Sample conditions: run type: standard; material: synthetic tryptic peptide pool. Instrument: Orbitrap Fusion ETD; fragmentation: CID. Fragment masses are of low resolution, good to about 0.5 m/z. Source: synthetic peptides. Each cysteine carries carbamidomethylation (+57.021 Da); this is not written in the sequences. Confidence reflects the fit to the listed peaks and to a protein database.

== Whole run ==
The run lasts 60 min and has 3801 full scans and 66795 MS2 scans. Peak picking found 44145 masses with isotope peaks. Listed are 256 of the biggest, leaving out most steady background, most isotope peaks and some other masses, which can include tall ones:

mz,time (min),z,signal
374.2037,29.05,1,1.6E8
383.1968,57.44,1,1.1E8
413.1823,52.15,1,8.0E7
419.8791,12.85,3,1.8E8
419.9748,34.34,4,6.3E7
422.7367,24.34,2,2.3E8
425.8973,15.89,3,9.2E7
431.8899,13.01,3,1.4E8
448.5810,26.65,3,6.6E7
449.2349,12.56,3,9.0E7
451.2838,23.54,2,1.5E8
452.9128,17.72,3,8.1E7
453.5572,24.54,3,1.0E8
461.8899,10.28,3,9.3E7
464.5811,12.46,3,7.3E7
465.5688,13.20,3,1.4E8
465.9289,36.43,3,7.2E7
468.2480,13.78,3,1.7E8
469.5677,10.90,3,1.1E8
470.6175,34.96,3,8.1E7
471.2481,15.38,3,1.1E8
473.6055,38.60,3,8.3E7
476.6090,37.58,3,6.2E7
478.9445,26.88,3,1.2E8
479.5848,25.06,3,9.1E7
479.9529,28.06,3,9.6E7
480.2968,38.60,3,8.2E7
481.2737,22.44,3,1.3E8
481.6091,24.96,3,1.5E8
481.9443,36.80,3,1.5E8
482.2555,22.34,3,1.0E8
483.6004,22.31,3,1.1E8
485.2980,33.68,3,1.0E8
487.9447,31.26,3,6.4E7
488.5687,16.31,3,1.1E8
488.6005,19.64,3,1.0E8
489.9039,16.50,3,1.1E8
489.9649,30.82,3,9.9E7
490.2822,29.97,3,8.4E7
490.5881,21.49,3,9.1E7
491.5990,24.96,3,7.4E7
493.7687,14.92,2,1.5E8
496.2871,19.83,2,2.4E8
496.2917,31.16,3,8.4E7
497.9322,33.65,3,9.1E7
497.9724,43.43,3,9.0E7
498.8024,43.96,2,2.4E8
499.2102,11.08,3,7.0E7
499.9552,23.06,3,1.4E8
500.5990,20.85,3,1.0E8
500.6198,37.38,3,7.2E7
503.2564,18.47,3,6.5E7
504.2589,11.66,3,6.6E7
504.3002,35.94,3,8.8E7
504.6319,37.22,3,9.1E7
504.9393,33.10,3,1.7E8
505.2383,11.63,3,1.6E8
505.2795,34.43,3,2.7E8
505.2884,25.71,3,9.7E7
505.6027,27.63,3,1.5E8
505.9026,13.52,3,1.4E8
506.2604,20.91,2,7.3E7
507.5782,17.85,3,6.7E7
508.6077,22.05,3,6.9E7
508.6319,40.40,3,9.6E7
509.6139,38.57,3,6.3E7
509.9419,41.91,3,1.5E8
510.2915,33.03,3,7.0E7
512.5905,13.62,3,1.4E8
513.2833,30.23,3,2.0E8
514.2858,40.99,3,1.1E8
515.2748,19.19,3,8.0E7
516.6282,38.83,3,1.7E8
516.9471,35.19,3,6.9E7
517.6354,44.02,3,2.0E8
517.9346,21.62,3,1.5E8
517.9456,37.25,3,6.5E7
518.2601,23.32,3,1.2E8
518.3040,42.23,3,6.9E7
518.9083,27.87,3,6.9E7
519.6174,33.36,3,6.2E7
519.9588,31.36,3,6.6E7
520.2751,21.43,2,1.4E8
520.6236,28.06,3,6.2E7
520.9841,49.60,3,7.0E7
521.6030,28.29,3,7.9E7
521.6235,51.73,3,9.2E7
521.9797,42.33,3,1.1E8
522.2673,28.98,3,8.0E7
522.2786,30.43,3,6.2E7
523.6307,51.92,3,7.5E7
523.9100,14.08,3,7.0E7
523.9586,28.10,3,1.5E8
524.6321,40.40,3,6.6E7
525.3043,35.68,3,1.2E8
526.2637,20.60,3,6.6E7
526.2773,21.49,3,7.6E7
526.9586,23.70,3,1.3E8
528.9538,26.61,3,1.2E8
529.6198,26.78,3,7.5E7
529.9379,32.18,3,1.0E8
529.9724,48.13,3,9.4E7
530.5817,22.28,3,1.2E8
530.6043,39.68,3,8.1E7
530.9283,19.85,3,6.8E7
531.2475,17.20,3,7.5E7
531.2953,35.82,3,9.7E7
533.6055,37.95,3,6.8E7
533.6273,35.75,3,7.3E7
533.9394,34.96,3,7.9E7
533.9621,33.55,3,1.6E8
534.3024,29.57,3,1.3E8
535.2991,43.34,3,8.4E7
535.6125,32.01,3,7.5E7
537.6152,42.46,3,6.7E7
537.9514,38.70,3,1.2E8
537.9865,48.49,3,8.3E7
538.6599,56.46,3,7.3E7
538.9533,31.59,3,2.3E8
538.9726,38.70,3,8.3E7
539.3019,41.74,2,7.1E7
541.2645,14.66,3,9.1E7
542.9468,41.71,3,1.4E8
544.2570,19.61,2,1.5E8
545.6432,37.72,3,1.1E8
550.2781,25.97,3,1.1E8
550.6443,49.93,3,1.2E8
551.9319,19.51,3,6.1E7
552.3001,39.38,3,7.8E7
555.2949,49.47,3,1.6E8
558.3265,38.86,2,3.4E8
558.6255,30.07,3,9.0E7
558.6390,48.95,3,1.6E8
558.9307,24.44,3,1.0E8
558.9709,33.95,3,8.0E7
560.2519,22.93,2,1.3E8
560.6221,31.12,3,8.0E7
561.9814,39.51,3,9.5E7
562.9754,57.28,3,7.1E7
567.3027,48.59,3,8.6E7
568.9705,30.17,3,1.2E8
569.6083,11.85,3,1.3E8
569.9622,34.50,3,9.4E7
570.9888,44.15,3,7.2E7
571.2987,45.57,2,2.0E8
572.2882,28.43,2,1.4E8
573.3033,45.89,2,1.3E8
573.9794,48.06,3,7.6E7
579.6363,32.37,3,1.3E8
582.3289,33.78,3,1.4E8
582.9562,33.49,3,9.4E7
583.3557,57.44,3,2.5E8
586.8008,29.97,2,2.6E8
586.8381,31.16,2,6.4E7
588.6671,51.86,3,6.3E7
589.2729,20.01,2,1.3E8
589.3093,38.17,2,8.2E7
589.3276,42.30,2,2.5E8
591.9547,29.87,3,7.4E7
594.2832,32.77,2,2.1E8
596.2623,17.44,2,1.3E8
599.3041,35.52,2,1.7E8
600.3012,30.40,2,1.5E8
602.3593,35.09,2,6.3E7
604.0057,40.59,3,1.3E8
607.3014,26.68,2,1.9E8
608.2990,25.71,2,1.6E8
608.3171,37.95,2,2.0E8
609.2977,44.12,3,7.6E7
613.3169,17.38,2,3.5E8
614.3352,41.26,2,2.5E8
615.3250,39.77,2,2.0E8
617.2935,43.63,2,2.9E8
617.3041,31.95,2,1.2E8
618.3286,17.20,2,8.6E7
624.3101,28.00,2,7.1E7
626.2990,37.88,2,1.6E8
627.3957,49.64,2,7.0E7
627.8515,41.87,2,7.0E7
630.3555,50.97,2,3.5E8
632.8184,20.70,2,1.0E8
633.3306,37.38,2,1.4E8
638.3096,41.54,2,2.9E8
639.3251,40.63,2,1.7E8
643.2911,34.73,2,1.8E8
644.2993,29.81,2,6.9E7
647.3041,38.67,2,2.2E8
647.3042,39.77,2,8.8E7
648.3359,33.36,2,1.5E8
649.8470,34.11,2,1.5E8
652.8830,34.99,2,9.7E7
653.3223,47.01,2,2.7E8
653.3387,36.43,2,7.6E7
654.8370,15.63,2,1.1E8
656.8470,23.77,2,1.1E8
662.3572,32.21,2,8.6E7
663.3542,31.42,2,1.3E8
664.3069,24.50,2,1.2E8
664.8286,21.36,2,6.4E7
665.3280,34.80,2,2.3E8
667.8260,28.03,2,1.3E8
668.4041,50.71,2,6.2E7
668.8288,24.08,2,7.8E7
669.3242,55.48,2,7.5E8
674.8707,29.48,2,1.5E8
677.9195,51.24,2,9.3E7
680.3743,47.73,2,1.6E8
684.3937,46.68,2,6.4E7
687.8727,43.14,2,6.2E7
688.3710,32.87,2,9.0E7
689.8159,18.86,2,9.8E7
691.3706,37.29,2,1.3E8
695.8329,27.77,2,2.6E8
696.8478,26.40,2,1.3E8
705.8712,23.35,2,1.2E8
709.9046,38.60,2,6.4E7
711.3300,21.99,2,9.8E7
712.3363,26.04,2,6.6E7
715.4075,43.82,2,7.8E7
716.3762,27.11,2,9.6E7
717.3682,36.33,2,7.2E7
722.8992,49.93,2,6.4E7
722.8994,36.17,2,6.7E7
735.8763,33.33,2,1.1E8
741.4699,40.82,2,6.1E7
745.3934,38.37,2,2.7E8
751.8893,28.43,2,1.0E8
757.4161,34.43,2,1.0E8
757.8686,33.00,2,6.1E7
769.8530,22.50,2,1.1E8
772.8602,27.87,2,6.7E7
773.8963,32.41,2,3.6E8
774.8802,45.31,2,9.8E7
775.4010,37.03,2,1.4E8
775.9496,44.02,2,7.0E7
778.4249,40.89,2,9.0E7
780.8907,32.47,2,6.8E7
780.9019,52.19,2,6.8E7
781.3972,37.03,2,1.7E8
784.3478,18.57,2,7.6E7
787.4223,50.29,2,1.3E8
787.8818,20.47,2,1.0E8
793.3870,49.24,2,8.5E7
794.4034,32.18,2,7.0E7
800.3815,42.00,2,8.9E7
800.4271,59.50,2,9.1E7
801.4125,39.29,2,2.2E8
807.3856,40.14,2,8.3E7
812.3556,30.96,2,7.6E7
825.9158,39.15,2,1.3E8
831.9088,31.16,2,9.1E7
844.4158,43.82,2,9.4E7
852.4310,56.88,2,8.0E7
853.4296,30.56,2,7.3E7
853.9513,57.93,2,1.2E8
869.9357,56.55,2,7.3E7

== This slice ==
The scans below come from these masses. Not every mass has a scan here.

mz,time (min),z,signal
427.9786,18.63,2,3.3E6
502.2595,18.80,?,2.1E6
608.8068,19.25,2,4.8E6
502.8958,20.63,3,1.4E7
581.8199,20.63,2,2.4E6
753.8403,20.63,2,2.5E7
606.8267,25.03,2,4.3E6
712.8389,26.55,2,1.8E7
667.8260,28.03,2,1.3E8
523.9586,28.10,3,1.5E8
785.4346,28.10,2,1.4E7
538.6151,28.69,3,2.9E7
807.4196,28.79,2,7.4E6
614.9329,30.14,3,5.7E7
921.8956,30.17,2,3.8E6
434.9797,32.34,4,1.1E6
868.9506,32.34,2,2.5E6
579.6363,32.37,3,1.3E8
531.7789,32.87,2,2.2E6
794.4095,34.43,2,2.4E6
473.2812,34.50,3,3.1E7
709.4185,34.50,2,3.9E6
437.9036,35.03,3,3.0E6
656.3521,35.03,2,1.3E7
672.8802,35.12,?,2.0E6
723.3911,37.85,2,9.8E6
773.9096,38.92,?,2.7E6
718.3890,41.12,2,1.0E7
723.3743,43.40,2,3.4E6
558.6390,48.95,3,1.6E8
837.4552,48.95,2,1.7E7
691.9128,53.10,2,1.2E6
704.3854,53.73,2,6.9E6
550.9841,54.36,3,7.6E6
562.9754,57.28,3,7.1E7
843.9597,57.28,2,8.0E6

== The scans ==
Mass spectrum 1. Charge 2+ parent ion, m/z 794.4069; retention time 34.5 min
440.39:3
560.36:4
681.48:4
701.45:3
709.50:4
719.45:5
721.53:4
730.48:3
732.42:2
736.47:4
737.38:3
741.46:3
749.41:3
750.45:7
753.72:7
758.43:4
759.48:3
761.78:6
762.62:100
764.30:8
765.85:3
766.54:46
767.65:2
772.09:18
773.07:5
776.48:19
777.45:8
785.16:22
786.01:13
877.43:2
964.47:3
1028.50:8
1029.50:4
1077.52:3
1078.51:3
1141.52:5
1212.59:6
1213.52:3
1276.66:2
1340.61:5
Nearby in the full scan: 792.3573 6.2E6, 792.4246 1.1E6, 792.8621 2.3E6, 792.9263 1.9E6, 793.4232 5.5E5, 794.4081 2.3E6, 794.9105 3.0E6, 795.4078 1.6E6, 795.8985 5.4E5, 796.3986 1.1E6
ID: (pyro)-QLREM(ox)ELELAQTK [90%]
Annotated peaks:
- y5, 560.36
- prec-H2O++, 785.16
- b8, 1028.50
- b8 isotope, 1029.50
- b9, 1141.52
- b10, 1212.59
- b10 isotope, 1213.52
- b11, 1340.61

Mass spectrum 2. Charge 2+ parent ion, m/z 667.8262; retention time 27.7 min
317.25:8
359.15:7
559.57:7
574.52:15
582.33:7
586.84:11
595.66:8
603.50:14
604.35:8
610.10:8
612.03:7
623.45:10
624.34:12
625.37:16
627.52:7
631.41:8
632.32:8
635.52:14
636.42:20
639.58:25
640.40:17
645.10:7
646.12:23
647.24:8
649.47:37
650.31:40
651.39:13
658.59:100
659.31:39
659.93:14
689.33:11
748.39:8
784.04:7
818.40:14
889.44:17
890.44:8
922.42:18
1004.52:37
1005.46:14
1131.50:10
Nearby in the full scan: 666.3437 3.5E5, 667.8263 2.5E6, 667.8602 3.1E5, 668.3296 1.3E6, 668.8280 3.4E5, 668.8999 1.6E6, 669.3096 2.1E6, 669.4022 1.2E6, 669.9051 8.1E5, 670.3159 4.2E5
ID: GSSVDAEDSGILGK [99%]
Annotated peaks:
- y3, 317.25
- y6, 574.52
- y12-H2O++, 586.84
- y12++, 595.66
- y13++, 639.58
- b7, 646.12
- b7 isotope, 647.24
- prec-H2O++, 658.59
- y7, 689.33
- y8, 818.40
- y9, 889.44
- y9 isotope, 890.44
- y10, 1004.52
- y10 isotope, 1005.46
- b12, 1131.50

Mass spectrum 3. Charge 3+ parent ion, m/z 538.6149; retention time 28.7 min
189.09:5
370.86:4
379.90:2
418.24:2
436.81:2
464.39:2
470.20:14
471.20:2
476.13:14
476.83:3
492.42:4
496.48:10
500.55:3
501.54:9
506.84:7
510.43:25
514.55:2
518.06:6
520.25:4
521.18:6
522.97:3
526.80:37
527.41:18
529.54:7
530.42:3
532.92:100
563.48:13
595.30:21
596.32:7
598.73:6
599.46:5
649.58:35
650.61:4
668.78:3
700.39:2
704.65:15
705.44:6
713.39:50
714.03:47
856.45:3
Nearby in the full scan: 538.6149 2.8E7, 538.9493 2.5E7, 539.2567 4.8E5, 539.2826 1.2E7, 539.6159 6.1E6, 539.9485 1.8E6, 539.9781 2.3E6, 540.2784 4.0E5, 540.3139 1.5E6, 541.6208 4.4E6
ID: STQTALRNFPYSTK [99%]
Annotated peaks:
- b2, 189.09
- b7++, 379.90
- b4, 418.24
- b8++, 436.81
- y12+++, 476.13
- b9-H2O++, 501.54
- y8++, 506.84
- b9++, 510.43
- prec-H2O+++, 532.92
- y9++, 563.48
- y5, 595.30
- y5 isotope, 596.32
- y10++, 598.73
- y11++, 649.58
- y12-H2O++, 704.65
- y12++, 713.39
- y7, 856.45

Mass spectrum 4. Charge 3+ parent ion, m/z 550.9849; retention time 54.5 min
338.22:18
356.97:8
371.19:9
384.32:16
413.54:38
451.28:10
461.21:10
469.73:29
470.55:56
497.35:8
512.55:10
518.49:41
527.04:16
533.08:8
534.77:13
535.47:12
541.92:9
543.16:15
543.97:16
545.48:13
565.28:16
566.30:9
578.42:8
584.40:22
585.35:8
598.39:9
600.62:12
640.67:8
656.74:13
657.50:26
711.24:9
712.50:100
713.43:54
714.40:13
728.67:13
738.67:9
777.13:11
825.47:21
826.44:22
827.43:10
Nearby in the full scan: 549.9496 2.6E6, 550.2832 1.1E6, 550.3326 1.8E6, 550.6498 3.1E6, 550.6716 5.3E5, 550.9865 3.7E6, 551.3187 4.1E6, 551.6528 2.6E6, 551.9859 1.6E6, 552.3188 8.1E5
ID: SLWGRLLLQPSPQR [90%]
Annotated peaks:
- y6++, 356.97
- y7++, 413.54
- y8++, 469.73
- b8++, 470.55
- y5, 584.40
- y5 isotope, 585.35
- y6, 712.50
- y7, 825.47
- b7, 826.44
- b7 isotope, 827.43

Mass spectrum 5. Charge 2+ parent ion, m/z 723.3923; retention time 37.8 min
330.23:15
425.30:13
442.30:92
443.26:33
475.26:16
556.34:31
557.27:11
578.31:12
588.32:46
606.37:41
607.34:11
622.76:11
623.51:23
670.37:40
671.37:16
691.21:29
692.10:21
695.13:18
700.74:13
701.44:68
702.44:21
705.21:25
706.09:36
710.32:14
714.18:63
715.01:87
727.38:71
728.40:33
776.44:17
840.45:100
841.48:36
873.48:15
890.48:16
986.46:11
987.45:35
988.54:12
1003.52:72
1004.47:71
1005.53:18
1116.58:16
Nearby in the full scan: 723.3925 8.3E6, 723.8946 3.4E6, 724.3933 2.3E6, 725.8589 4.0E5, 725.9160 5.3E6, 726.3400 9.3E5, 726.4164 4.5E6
ID: LSELYLGNNPGLR [99%]
Annotated peaks:
- b3, 330.23
- y4-NH3 or b4-H2O, 425.30
- y4, 442.30
- y5, 556.34
- y5 isotope, 557.27
- a5, 578.31
- b5-H2O, 588.32
- b5, 606.37
- b5 isotope, 607.34
- y11++, 623.51
- y6, 670.37
- y6 isotope, 671.37
- b6-H2O, 701.44
- b6-H2O isotope, 702.44
- y7-NH3, 710.32
- prec-H2O++, 714.18
- y7, 727.38
- y7 isotope, 728.40
- b7, 776.44
- y8, 840.45
- y8 isotope, 841.48
- b8-NH3, 873.48
- b8, 890.48
- b9-H2O, 986.46
- b9-NH3, 987.45
- b9-NH3 isotope, 988.54
- y9, 1003.52
- y10, 1116.58

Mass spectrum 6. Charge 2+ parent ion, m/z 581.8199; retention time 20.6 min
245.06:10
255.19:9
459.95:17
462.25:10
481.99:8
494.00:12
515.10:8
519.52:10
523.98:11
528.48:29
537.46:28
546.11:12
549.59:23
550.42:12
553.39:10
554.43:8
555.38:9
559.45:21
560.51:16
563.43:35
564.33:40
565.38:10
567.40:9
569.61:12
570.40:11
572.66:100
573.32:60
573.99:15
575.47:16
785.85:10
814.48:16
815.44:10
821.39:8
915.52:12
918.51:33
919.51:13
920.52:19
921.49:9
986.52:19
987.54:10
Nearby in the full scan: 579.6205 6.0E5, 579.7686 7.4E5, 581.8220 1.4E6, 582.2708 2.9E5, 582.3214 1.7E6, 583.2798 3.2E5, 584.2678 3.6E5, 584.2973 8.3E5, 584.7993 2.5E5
ID: IEQKTTLTASA [99%]
Annotated peaks:
- y5, 462.25
- b10++, 537.46
- y6, 563.43
- prec-H2O++, 572.66
- b7, 814.48
- b7 isotope, 815.44
- b8, 915.52
- y9, 920.52
- y9 isotope, 921.49
- b9, 986.52
- b9 isotope, 987.54

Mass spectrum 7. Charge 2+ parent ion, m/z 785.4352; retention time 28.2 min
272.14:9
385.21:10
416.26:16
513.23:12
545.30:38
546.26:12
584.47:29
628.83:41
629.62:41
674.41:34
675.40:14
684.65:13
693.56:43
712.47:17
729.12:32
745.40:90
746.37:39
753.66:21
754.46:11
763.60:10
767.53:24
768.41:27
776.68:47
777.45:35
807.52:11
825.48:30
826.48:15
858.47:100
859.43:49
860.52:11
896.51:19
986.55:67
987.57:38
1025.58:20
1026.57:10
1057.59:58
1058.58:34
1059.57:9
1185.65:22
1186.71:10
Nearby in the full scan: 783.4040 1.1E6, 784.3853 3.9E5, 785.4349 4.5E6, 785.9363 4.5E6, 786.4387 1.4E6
ID: IAEAQAKLAEEQLR [99%]
Annotated peaks:
- b4, 385.21
- y3, 416.26
- b5, 513.23
- y4, 545.30
- y4 isotope, 546.26
- y10-H2O++ or b6, 584.47
- y11++, 628.83
- y5, 674.41
- y5 isotope, 675.40
- y12++, 693.56
- b7, 712.47
- y13++, 729.12
- y6, 745.40
- y6 isotope, 746.37
- prec-H2O++, 776.68
- b8-H2O, 807.52
- b8, 825.48
- b8 isotope, 826.48
- y7, 858.47
- y7 isotope, 859.43
- b9, 896.51
- y8, 986.55
- y8 isotope, 987.57
- b10, 1025.58
- b10 isotope, 1026.57
- y9, 1057.59
- y9 isotope, 1058.58
- y10, 1185.65
- y10 isotope, 1186.71

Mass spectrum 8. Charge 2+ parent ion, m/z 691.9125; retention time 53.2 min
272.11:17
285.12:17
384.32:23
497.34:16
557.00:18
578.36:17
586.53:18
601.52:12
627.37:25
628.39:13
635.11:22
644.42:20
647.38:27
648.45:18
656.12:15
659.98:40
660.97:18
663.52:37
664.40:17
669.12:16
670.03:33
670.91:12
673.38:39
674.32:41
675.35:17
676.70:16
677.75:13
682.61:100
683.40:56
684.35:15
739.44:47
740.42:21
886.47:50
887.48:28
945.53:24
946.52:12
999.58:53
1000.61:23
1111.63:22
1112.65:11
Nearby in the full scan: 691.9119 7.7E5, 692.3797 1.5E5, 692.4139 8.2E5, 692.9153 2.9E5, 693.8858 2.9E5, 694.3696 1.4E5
ID: NLGVIFGPSLIRP [99%]
Annotated peaks:
- y2, 272.11
- b3, 285.12
- b4, 384.32
- b5, 497.34
- y11++, 578.36
- b6-NH3, 627.37
- b6-NH3 isotope, 628.39
- y12++, 635.11
- b6, 644.42
- y7, 739.44
- y7 isotope, 740.42
- y8, 886.47
- y8 isotope, 887.48
- y9, 999.58
- y9 isotope, 1000.61
- b11, 1111.63
- b11 isotope, 1112.65

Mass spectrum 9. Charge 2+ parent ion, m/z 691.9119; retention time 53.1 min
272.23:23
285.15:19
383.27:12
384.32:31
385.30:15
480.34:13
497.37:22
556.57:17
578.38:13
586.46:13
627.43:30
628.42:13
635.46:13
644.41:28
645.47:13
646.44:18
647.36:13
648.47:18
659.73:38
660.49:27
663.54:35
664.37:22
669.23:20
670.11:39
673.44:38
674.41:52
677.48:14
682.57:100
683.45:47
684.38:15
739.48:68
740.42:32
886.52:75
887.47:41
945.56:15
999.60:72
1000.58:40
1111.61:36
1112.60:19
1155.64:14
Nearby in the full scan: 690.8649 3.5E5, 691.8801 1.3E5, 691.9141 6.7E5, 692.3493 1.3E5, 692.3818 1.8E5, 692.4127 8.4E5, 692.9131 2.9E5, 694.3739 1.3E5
The same precursor as scan 8 and at about the same time. The peaks in common include scan 8's b5, b6, b11, y2, y7, y8, y9 and y11++.
ID: NLGVIFGPSLIRP [99%]
Annotated peaks:
- y2, 272.23
- b3, 285.15
- b4, 384.32
- y3, 385.30
- b5-NH3 or y4-H2O, 480.34
- b5, 497.37
- y11++, 578.38
- b6-NH3, 627.43
- b6-NH3 isotope, 628.42
- b6, 644.41
- b6 isotope, 645.47
- y6, 682.57
- y7, 739.48
- y7 isotope, 740.42
- y8, 886.52
- y8 isotope, 887.47
- y9, 999.60
- y9 isotope, 1000.58
- b11, 1111.61
- b11 isotope, 1112.60
- y11, 1155.64

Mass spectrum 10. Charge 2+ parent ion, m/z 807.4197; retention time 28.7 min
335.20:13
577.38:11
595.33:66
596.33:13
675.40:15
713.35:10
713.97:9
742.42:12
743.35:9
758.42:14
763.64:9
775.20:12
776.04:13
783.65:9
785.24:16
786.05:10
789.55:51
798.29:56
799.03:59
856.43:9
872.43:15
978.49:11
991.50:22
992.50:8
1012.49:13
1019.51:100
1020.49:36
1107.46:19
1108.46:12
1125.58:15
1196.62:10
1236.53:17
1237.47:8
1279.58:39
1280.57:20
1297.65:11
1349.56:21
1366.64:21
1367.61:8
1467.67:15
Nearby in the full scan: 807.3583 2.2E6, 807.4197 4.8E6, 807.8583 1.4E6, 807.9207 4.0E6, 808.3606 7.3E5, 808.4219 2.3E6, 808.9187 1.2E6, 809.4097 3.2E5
Same neutral mass as scan 3, in a different charge state and at about the same time. Shared peaks include scan 3's y5, y7 and y12++.
ID: STQTALRNFPYSTK [99%]
Annotated peaks:
- y3, 335.20
- y5, 595.33
- y5 isotope, 596.33
- y12++, 713.35
- y6, 742.42
- b7, 758.42
- prec-H2O++, 798.29
- y7, 856.43
- b8, 872.43
- a9, 991.50
- y8, 1012.49
- b9, 1019.51
- b9 isotope, 1020.49
- y9, 1125.58
- y10, 1196.62
- b11, 1279.58
- b11 isotope, 1280.57
- y11, 1297.65
- b12-NH3, 1349.56
- b12, 1366.64
- b12 isotope, 1367.61
- b13, 1467.67

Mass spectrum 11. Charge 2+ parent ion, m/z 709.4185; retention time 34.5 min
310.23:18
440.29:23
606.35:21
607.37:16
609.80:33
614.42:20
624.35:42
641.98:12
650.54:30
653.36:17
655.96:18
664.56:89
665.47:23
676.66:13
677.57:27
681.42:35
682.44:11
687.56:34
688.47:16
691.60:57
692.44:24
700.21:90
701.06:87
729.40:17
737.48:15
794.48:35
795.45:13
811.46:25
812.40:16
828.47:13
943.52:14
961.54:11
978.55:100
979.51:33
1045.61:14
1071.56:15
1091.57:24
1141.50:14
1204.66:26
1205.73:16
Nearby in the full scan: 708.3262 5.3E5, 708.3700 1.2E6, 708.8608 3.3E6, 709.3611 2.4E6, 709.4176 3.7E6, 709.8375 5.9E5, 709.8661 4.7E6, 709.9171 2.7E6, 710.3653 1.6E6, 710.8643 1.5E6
ID: GRLLPSLGPPGPTR [99%]
Annotated peaks:
- b3-NH3, 310.23
- b4, 440.29
- b6-H2O or y6-H2O, 606.35
- y6 or b6, 624.35
- y7, 681.42
- y7 isotope, 682.44
- prec-H2O++, 700.21
- b7, 737.48
- y8, 794.48
- y8 isotope, 795.45
- y10-NH3, 961.54
- y10, 978.55
- y10 isotope, 979.51
- b11, 1045.61
- y11, 1091.57
- y12, 1204.66
- y12 isotope, 1205.73

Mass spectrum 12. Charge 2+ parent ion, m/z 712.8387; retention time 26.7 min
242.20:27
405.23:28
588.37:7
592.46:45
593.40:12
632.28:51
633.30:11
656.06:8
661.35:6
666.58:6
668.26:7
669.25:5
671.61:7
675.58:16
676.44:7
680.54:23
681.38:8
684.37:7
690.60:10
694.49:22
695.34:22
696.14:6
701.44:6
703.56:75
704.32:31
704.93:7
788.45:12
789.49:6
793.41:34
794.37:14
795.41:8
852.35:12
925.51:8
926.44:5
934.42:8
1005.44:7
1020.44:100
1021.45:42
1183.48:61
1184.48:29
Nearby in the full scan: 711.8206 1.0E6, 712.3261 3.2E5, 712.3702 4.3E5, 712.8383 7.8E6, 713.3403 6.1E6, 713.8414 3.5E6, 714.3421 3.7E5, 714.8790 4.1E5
ID: LQYPAGYPSDKEG [99%]
Annotated peaks:
- b2, 242.20
- b3, 405.23
- y11++, 592.46
- y6, 632.28
- y6 isotope, 633.30
- b12++, 675.58
- prec-H2O++, 703.56
- b7, 793.41
- b7 isotope, 794.37
- y8, 852.35
- y10, 1020.44
- y10 isotope, 1021.45
- y11, 1183.48
- y11 isotope, 1184.48

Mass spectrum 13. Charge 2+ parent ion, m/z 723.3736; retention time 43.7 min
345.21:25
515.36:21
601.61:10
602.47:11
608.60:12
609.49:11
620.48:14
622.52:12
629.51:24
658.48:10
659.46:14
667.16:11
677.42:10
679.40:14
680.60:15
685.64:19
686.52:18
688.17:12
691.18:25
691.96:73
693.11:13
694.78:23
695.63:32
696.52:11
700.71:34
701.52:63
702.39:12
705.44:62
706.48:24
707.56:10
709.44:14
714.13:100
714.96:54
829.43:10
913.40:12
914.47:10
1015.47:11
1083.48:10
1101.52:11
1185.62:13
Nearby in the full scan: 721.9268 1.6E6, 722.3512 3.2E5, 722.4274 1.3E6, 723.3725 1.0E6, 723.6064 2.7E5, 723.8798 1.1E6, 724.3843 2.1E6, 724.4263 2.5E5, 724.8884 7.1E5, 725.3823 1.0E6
ID: ELSTDAQWGIRLG [99%]
Annotated peaks:
- y3, 345.21
- y5, 515.36
- y11++, 602.47
- b11++, 629.51
- y6, 701.52
- y6 isotope, 702.39
- prec-H2O++, 714.13
- y7, 829.43
- b8-H2O, 913.40
- y9, 1015.47
- b10-H2O, 1083.48
- b10, 1101.52
- y11-H2O, 1185.62

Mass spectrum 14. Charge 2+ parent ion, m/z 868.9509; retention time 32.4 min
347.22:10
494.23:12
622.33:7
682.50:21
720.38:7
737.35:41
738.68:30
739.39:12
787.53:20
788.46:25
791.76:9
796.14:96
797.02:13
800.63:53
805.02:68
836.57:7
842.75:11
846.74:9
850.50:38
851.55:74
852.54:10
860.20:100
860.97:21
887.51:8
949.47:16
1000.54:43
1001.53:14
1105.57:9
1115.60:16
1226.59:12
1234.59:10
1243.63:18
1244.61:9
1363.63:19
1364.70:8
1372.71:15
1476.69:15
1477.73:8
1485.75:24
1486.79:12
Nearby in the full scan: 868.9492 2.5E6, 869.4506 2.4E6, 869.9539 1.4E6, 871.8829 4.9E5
ID: HNLEQDLVREELNK [99%]
Annotated peaks:
- b3-H2O, 347.22
- b4, 494.23
- b5, 622.33
- b11++, 682.50
- b6-NH3, 720.38
- b6, 737.35
- y6, 788.46
- b13++, 796.14
- y13++, 800.63
- b7, 850.50
- prec-H2O++, 860.20
- y7, 887.51
- b8, 949.47
- y8, 1000.54
- y8 isotope, 1001.53
- b9, 1105.57
- y9, 1115.60
- y10-NH3, 1226.59
- b10, 1234.59
- y10, 1243.63
- y10 isotope, 1244.61
- b11, 1363.63
- b11 isotope, 1364.70
- y11, 1372.71
- b12, 1476.69
- b12 isotope, 1477.73
- y12, 1485.75
- y12 isotope, 1486.79

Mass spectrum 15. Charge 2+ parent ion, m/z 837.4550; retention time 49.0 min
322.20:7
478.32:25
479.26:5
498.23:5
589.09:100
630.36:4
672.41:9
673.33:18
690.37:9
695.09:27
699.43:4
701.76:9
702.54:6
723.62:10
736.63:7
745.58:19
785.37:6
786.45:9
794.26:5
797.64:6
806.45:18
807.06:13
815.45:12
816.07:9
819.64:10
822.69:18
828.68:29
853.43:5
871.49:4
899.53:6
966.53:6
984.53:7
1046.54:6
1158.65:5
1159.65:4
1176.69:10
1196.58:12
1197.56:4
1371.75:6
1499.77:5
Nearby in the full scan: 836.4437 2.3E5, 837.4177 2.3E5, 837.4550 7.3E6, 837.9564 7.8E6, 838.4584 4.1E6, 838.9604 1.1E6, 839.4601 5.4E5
ID: SPTPDLFLLPDRFR [99%]
Annotated peaks:
- y2, 322.20
- y3, 478.32
- y3 isotope, 479.26
- b5, 498.23
- y9++, 589.09
- y5-H2O, 672.41
- y5-NH3, 673.33
- y5, 690.37
- y11++, 695.09
- y12++, 745.58
- y6-NH3, 786.45
- prec-H2O++, 828.68
- b8-H2O, 853.43
- b8, 871.49
- y7-NH3, 899.53
- b9-H2O, 966.53
- b9, 984.53
- y8-NH3, 1046.54
- y9-H2O, 1158.65
- y9, 1176.69
- b11, 1196.58
- b11 isotope, 1197.56
- y11-NH3, 1371.75
- b13, 1499.77

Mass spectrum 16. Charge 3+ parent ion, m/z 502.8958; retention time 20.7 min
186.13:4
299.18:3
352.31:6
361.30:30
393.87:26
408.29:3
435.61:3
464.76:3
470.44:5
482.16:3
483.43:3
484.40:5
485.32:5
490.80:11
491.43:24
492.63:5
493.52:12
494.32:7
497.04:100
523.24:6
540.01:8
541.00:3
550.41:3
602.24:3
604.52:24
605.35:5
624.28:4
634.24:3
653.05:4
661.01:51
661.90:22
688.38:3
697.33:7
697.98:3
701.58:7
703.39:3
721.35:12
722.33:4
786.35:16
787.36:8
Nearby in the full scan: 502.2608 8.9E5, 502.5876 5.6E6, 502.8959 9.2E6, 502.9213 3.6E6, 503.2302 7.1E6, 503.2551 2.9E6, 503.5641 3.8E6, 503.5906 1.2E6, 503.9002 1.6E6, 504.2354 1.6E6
ID: IASHDFDPTDSSSK [90%]
Annotated peaks:
- y7++, 361.30
- b7++, 393.87
- y4, 408.29
- prec-H2O+++, 497.04
- y5, 523.24
- y6, 624.28
- y13++, 697.33
- y7, 721.35
- y7 isotope, 722.33
- b7, 786.35
- b7 isotope, 787.36

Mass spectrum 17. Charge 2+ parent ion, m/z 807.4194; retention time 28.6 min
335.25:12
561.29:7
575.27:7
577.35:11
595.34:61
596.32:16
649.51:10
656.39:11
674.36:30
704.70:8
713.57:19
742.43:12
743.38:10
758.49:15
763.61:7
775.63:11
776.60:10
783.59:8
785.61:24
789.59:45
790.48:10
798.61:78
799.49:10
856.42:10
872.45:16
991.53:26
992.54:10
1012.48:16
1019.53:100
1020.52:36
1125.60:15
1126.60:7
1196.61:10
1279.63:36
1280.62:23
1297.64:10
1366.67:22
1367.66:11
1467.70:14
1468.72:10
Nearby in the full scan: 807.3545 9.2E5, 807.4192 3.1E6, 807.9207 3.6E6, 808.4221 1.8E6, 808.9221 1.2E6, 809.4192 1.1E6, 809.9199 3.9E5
Same precursor as scan 10 and at about the same time. The peaks in common include that scan's y5, y6, y7, y8, y9, y10, y11 and y12++.
ID: STQTALRNFPYSTK [99%]
Annotated peaks:
- y3, 335.25
- y5-H2O, 577.35
- y5, 595.34
- y5 isotope, 596.32
- y11++, 649.51
- y12++, 713.57
- y6, 742.43
- b7, 758.49
- prec-H2O++, 798.61
- y7, 856.42
- b8, 872.45
- a9, 991.53
- y8, 1012.48
- b9, 1019.53
- b9 isotope, 1020.52
- y9, 1125.60
- y9 isotope, 1126.60
- y10, 1196.61
- b11, 1279.63
- y11, 1297.64
- b12, 1366.67
- b12 isotope, 1367.66
- b13, 1467.70
- b13 isotope, 1468.72

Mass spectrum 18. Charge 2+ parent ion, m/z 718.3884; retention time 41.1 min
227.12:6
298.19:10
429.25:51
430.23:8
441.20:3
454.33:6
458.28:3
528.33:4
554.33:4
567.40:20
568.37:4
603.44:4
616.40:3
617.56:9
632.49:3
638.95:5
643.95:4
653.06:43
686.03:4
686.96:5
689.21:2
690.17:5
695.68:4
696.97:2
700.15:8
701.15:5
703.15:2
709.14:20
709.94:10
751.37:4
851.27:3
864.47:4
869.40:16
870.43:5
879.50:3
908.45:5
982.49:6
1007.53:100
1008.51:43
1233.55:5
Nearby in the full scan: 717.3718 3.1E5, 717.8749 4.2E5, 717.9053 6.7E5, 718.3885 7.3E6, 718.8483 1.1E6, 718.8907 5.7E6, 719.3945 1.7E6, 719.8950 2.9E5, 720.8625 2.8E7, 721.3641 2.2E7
ID: KPEVLPDEVPEAL [99%]
Annotated peaks:
- y4, 429.25
- y4 isotope, 430.23
- b4, 454.33
- y5, 528.33
- b5, 567.40
- b5 isotope, 568.37
- b11++, 617.56
- b12++, 653.06
- prec-H2O++, 709.14
- a7, 751.37
- y8, 869.40
- y8 isotope, 870.43
- b8, 908.45
- y9, 982.49
- b9, 1007.53
- b9 isotope, 1008.51
- b11, 1233.55

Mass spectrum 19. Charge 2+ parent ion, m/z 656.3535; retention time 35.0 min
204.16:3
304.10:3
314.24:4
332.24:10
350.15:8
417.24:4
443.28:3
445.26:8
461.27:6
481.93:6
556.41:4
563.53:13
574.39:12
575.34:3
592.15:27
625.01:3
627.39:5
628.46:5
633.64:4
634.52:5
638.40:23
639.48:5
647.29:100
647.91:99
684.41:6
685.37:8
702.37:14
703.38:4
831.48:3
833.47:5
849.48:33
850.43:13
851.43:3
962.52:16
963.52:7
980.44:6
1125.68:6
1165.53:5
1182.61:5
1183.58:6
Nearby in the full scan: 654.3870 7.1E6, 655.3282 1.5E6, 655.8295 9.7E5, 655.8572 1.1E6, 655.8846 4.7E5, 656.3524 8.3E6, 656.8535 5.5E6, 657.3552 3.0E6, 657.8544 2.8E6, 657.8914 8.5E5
ID: EGYLFQLEKGK [99%]
Annotated peaks:
- y2, 204.16
- y3-H2O, 314.24
- y3, 332.24
- b3, 350.15
- y4-H2O, 443.28
- b4-H2O, 445.26
- y4, 461.27
- y8++, 481.93
- y5-H2O, 556.41
- y9++, 563.53
- y5, 574.39
- y5 isotope, 575.34
- y10++ or b5-H2O, 592.15
- prec-H2O++, 647.29
- y6-H2O, 684.41
- y6-NH3, 685.37
- y6, 702.37
- y6 isotope, 703.38
- y7-H2O, 831.48
- b7-H2O, 833.47
- y7, 849.48
- y7 isotope, 850.43
- b7, 851.43
- y8, 962.52
- b8, 980.44
- y9, 1125.68
- y10, 1182.61

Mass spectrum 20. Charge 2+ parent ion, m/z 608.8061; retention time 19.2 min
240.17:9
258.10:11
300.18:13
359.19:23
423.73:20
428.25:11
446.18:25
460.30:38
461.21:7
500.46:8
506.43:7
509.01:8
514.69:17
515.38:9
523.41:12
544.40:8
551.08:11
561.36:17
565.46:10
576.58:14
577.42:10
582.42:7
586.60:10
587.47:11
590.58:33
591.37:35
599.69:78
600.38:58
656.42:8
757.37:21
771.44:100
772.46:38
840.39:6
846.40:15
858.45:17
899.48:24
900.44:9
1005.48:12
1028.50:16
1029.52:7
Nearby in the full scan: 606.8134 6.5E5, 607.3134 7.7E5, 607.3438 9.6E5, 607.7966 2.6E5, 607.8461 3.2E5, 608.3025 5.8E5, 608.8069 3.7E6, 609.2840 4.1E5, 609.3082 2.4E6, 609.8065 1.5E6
ID: STEQPLTTPDK [99%]
Annotated peaks:
- b3-H2O, 300.18
- y3, 359.19
- b4-H2O, 428.25
- b4, 446.18
- y4, 460.30
- y4 isotope, 461.21
- y9++, 514.69
- y5-NH3, 544.40
- y5, 561.36
- y10++, 565.46
- prec-H2O++, 599.69
- b6, 656.42
- b7, 757.37
- y7, 771.44
- y7 isotope, 772.46
- b8-H2O, 840.39
- b8, 858.45
- y8, 899.48
- y8 isotope, 900.44
- y9, 1028.50
- y9 isotope, 1029.52

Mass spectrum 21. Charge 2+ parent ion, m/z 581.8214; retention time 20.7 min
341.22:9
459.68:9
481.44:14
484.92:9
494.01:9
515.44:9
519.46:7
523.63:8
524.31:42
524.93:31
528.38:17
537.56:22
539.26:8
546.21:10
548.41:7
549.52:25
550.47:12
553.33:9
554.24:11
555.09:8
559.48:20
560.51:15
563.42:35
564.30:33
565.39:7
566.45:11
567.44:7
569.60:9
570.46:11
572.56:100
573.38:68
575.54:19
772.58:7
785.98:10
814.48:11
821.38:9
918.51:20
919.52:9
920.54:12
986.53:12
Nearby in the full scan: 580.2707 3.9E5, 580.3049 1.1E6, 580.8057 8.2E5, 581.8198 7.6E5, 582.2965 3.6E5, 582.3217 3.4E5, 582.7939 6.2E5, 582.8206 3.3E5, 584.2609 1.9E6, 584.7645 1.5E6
Same precursor as scan 6 and at about the same time. The peaks in common include scan 6's b7, b9, b10++, y6 and y9.
ID: IEQKTTLTASA [98%]
Annotated peaks:
- b4-H2O, 481.44
- b9++, 494.01
- b10++, 537.56
- y6, 563.42
- prec-H2O++, 572.56
- b7, 814.48
- y9, 920.54
- b9, 986.53

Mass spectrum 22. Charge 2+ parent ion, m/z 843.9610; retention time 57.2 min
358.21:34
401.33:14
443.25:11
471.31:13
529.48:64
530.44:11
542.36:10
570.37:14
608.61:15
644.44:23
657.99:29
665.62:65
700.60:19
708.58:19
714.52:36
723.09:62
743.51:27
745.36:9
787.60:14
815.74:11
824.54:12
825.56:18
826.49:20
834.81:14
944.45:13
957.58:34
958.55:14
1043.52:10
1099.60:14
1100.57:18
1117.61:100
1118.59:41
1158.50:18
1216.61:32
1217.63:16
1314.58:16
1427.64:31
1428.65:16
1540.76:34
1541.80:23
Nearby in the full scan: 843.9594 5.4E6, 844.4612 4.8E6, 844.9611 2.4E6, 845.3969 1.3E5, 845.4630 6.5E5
ID: LEDLVCDVVDRILK [99%]
Annotated peaks:
- b3, 358.21
- a4, 443.25
- b4, 471.31
- y4, 529.48
- y4 isotope, 530.44
- a5, 542.36
- b5, 570.37
- y5, 644.44
- b11++, 657.99
- y11++, 665.62
- b12++, 714.52
- y12++, 723.09
- y6, 743.51
- y13++, 787.60
- y7-H2O, 824.54
- y7-NH3, 825.56
- prec-H2O++, 834.81
- b8, 944.45
- y8, 957.58
- y8 isotope, 958.55
- b9, 1043.52
- y9-H2O, 1099.60
- y9-NH3, 1100.57
- y9, 1117.61
- y9 isotope, 1118.59
- b10, 1158.50
- y10, 1216.61
- y10 isotope, 1217.63
- b11, 1314.58
- b12, 1427.64
- b12 isotope, 1428.65
- b13, 1540.76
- b13 isotope, 1541.80

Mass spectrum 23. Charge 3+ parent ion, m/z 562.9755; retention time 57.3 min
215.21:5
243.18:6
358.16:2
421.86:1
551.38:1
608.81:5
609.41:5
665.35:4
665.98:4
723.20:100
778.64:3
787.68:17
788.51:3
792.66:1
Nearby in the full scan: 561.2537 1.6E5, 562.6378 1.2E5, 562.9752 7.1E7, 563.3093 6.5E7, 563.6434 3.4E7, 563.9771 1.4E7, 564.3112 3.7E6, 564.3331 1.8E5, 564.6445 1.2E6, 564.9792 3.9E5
Same neutral mass as scan 22, in a different charge state and at about the same time. The peaks in common include that scan's b3, y11++, y12++ and y13++.
ID: LEDLVCDVVDRILK [90%]
Annotated peaks:
- a2, 215.21
- b3, 358.16
- y10++, 608.81
- y11++, 665.35
- y12++, 723.20
- y13-H2O++, 778.64
- y13++, 787.68

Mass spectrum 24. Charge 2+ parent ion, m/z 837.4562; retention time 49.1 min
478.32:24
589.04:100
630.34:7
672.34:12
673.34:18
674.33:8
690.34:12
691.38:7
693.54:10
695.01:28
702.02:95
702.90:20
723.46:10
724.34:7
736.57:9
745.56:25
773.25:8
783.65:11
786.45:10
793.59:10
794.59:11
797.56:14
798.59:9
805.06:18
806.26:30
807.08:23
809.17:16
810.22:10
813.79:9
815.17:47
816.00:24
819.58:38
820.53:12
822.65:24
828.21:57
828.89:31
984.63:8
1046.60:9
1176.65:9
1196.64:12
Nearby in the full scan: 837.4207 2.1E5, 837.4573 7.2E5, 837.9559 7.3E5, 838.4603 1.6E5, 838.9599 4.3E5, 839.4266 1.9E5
Same precursor as scan 15 and at about the same time. Recurring here: scan 15's b9, b11, y3, y5, y9, y9++, y11++ and y12++.
ID: SPTPDLFLLPDRFR [90%]
Annotated peaks:
- y3, 478.32
- y9++, 589.04
- y5-H2O, 672.34
- y5-NH3, 673.34
- y5-NH3 isotope, 674.33
- y5, 690.34
- y11++, 695.01
- y12++, 745.56
- y6-NH3, 786.45
- prec-H2O++, 828.21
- b9, 984.63
- y8-NH3, 1046.60
- y9, 1176.65
- b11, 1196.64

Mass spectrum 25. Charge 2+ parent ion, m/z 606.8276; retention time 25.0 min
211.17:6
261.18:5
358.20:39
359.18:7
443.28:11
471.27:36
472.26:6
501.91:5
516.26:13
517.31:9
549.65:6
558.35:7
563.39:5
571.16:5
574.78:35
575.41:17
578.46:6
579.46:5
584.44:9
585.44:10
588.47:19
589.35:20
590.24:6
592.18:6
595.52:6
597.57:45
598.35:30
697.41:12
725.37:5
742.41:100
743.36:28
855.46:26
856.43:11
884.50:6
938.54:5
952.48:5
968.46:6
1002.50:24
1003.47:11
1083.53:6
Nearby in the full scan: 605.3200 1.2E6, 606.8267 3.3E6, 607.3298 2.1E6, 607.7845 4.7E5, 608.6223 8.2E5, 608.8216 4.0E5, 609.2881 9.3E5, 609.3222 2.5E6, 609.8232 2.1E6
ID: unassigned

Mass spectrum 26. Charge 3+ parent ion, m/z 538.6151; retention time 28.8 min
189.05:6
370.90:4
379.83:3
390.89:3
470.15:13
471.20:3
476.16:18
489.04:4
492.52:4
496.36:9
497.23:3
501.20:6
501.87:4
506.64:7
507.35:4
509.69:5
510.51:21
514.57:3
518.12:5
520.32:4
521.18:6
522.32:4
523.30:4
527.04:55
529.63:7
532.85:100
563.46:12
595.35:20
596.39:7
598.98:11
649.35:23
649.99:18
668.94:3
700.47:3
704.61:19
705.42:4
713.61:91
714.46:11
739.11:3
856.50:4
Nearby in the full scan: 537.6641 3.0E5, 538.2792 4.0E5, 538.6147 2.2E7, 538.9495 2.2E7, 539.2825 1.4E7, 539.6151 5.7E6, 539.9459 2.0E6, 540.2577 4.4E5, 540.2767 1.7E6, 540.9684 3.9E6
Same precursor as scan 3 and at about the same time. Shared peaks include that scan's b9++, y5, y7, y9++, y10++, y11++, y12++ and y12+++.
ID: STQTALRNFPYSTK [99%]
Annotated peaks:
- b2, 189.05
- b7++, 379.83
- y12-H2O+++, 470.15
- y12+++, 476.16
- b9++, 510.51
- prec-H2O+++, 532.85
- y9++, 563.46
- y5, 595.35
- y5 isotope, 596.39
- y10++, 598.98
- y11++, 649.35
- y12-H2O++, 704.61
- y12++, 713.61
- y7, 856.50

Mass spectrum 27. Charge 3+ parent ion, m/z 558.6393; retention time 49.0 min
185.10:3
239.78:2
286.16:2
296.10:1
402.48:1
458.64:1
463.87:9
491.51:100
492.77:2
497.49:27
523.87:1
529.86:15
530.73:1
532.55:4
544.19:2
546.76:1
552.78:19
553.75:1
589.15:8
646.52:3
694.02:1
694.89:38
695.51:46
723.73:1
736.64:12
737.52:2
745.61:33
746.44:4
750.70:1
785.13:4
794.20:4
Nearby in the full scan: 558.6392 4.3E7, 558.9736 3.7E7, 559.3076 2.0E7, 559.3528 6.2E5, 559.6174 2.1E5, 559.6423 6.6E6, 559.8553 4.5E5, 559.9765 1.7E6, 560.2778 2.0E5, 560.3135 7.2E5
Same neutral mass as scan 15, at another charge and at about the same time. Recurring here: scan 15's y9++, y11++ and y12++.
ID: SPTPDLFLLPDRFR [99%]
Annotated peaks:
- b2, 185.10
- b3, 286.16
- y11+++, 463.87
- y12-H2O+++, 491.51
- b9++, 492.77
- y12+++, 497.49
- y13+++, 529.86
- prec-H2O+++, 552.78
- y9++, 589.15
- y10++, 646.52
- y11++, 694.89
- y12-H2O++, 736.64
- y12++, 745.61
- y13-H2O++, 785.13
- y13++, 794.20

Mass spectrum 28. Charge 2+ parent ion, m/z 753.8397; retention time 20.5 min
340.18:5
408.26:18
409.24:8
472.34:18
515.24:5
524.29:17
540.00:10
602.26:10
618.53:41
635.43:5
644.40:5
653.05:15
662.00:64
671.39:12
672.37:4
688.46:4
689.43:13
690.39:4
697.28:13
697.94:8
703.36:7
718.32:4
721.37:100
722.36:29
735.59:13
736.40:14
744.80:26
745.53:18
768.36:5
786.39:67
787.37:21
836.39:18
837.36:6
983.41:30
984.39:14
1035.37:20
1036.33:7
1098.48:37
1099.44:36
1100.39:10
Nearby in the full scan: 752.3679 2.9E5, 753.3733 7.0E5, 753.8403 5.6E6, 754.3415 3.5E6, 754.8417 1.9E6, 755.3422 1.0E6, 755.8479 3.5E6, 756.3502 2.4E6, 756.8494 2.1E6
The same neutral mass as scan 16, in a different charge state and at about the same time. Recurring here: scan 16's b7, y4, y7 and y13++.
ID: IASHDFDPTDSSSK [99%]
Annotated peaks:
- y4, 408.26
- b4, 409.24
- b5, 524.29
- y11++, 618.53
- y12-H2O++, 653.05
- y12++, 662.00
- b6, 671.39
- b6 isotope, 672.37
- y13-H2O++, 688.46
- y13++, 697.28
- y7-H2O, 703.36
- y7, 721.37
- y7 isotope, 722.36
- prec-H2O++, 744.80
- b7-H2O, 768.36
- b7, 786.39
- b7 isotope, 787.37
- y8, 836.39
- y8 isotope, 837.36
- y9, 983.41
- y10, 1098.48

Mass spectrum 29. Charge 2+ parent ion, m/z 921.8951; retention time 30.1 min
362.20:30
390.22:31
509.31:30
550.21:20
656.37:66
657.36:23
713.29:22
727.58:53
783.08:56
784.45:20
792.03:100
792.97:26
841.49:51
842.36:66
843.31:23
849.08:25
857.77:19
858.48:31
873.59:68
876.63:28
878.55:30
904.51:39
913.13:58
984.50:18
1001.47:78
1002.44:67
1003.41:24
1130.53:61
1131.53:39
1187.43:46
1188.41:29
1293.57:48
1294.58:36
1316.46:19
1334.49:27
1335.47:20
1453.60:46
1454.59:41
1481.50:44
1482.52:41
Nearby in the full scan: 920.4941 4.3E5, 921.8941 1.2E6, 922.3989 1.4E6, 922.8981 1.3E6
ID: PYECYECGKFFSQK [99%]
Annotated peaks:
- y3 or a3, 362.20
- b3, 390.22
- y4, 509.31
- b4, 550.21
- y5, 656.37
- y5 isotope, 657.36
- b5, 713.29
- y11++, 727.58
- y6, 784.45
- y12++, 792.03
- y7, 841.49
- b6, 842.36
- b6 isotope, 843.31
- b13++, 849.08
- y13++, 873.59
- prec-H2O++, 913.13
- y8-NH3, 984.50
- y8, 1001.47
- y9, 1130.53
- y9 isotope, 1131.53
- b9, 1187.43
- b9 isotope, 1188.41
- y10, 1293.57
- y10 isotope, 1294.58
- b10-H2O, 1316.46
- b10, 1334.49
- b10 isotope, 1335.47
- y11, 1453.60
- y11 isotope, 1454.59
- b11, 1481.50
- b11 isotope, 1482.52

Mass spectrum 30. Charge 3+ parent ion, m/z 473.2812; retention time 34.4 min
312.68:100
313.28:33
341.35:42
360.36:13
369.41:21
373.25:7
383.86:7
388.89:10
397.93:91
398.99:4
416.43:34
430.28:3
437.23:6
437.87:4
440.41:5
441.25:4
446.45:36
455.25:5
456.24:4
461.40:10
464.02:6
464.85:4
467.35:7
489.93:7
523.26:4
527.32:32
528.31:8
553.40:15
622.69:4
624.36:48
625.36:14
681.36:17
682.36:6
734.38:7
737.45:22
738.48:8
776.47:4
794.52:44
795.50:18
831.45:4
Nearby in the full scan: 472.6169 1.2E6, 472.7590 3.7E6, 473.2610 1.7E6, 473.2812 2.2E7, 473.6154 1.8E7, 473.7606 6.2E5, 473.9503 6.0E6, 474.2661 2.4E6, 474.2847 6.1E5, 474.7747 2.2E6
Same neutral mass as scan 11, in a different charge state and at about the same time. Shared peaks include scan 11's b4, b7 and y7.
ID: GRLLPSLGPPGPTR [99%]
Annotated peaks:
- b6++ or y6++, 312.68
- y7++, 341.35
- b7-H2O++, 360.36
- b7++, 369.41
- y3, 373.25
- b8-H2O++ or y8-H2O++, 388.89
- y8++ or b8++, 397.93
- y4, 430.28
- b4, 440.41
- b9++, 446.45
- y10++, 489.93
- b11++, 523.26
- y5, 527.32
- y5 isotope, 528.31
- y6 or b6, 624.36
- y7, 681.36
- y7 isotope, 682.36
- b7, 737.45
- b7 isotope, 738.48
- y8 or b8, 794.52

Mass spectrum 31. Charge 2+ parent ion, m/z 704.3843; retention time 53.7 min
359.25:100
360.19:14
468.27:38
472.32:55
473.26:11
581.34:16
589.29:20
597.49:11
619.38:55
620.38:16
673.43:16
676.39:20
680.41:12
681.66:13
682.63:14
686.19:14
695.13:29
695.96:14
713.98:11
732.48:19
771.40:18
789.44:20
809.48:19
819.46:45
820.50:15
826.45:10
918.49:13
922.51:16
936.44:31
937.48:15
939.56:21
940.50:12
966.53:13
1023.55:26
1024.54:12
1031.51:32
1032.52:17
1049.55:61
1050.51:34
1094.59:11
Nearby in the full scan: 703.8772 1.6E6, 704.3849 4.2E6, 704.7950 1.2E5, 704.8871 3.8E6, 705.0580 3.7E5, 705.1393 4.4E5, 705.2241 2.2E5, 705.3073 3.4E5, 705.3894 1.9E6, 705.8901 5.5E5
ID: VDVAGFSIFIPSR [99%]
Annotated peaks:
- y3, 359.25
- y3 isotope, 360.19
- y4, 472.32
- y4 isotope, 473.26
- b6, 589.29
- y11++, 597.49
- y5, 619.38
- y5 isotope, 620.38
- b7, 676.39
- y6, 732.48
- b8-H2O, 771.40
- b8, 789.44
- y7, 819.46
- y7 isotope, 820.50
- b9-H2O, 918.49
- b9, 936.44
- b9 isotope, 937.48
- y8, 966.53
- y9, 1023.55
- y9 isotope, 1024.54
- b10-H2O, 1031.51
- b10-H2O isotope, 1032.52
- b10, 1049.55
- b10 isotope, 1050.51
- y10, 1094.59

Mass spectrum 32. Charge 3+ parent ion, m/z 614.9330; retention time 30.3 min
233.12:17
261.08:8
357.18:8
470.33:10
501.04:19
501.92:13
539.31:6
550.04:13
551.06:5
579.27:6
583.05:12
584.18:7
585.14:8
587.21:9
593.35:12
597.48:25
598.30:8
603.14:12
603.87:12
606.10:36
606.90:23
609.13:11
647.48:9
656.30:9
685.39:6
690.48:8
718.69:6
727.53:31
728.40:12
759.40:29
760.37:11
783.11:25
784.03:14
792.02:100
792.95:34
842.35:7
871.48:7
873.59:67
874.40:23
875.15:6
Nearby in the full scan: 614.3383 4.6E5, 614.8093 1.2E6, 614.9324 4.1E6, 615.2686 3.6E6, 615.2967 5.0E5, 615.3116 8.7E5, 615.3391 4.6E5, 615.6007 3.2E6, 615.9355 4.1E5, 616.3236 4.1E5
The same neutral mass as scan 29, at another charge and at about the same time. Recurring here: that scan's b4, b6, y5, y11++, y12++ and y13++.
ID: PYECYECGKFFSQK [99%]
Annotated peaks:
- a2, 233.12
- b2, 261.08
- b5++, 357.18
- y8++, 501.04
- b4, 550.04
- b4 isotope, 551.06
- b9-H2O++, 585.14
- prec-H2O+++, 609.13
- y10++, 647.48
- y5, 656.30
- y11++, 727.53
- y12++, 792.02
- b6, 842.35
- y13++, 873.59

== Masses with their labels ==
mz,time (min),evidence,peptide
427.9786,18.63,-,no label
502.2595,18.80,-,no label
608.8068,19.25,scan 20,STEQPLTTPDK
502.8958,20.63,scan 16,IASHDFDPTDSSSK
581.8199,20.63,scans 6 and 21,IEQKTTLTASA
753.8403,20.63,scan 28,IASHDFDPTDSSSK
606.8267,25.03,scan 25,no label
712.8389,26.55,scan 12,LQYPAGYPSDKEG
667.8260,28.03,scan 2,GSSVDAEDSGILGK
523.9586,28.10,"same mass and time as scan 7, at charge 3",IAEAQAKLAEEQLR
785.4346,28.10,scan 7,IAEAQAKLAEEQLR
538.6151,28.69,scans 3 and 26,STQTALRNFPYSTK
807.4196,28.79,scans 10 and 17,STQTALRNFPYSTK
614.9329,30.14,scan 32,PYECYECGKFFSQK
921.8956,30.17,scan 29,PYECYECGKFFSQK
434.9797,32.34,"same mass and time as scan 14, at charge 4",HNLEQDLVREELNK
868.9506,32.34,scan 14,HNLEQDLVREELNK
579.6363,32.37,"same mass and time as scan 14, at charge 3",HNLEQDLVREELNK
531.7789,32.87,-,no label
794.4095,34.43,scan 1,(pyro)-QLREM(ox)ELELAQTK
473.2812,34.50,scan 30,GRLLPSLGPPGPTR
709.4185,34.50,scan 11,GRLLPSLGPPGPTR
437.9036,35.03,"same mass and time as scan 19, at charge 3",EGYLFQLEKGK
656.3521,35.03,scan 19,EGYLFQLEKGK
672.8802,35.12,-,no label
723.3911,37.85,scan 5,LSELYLGNNPGLR
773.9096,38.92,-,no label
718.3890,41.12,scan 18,KPEVLPDEVPEAL
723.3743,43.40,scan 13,ELSTDAQWGIRLG
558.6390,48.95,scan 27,SPTPDLFLLPDRFR
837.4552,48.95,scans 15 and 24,SPTPDLFLLPDRFR
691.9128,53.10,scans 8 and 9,NLGVIFGPSLIRP
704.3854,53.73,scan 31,VDVAGFSIFIPSR
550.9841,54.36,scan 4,SLWGRLLLQPSPQR
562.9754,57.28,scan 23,LEDLVCDVVDRILK
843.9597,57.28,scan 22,LEDLVCDVVDRILK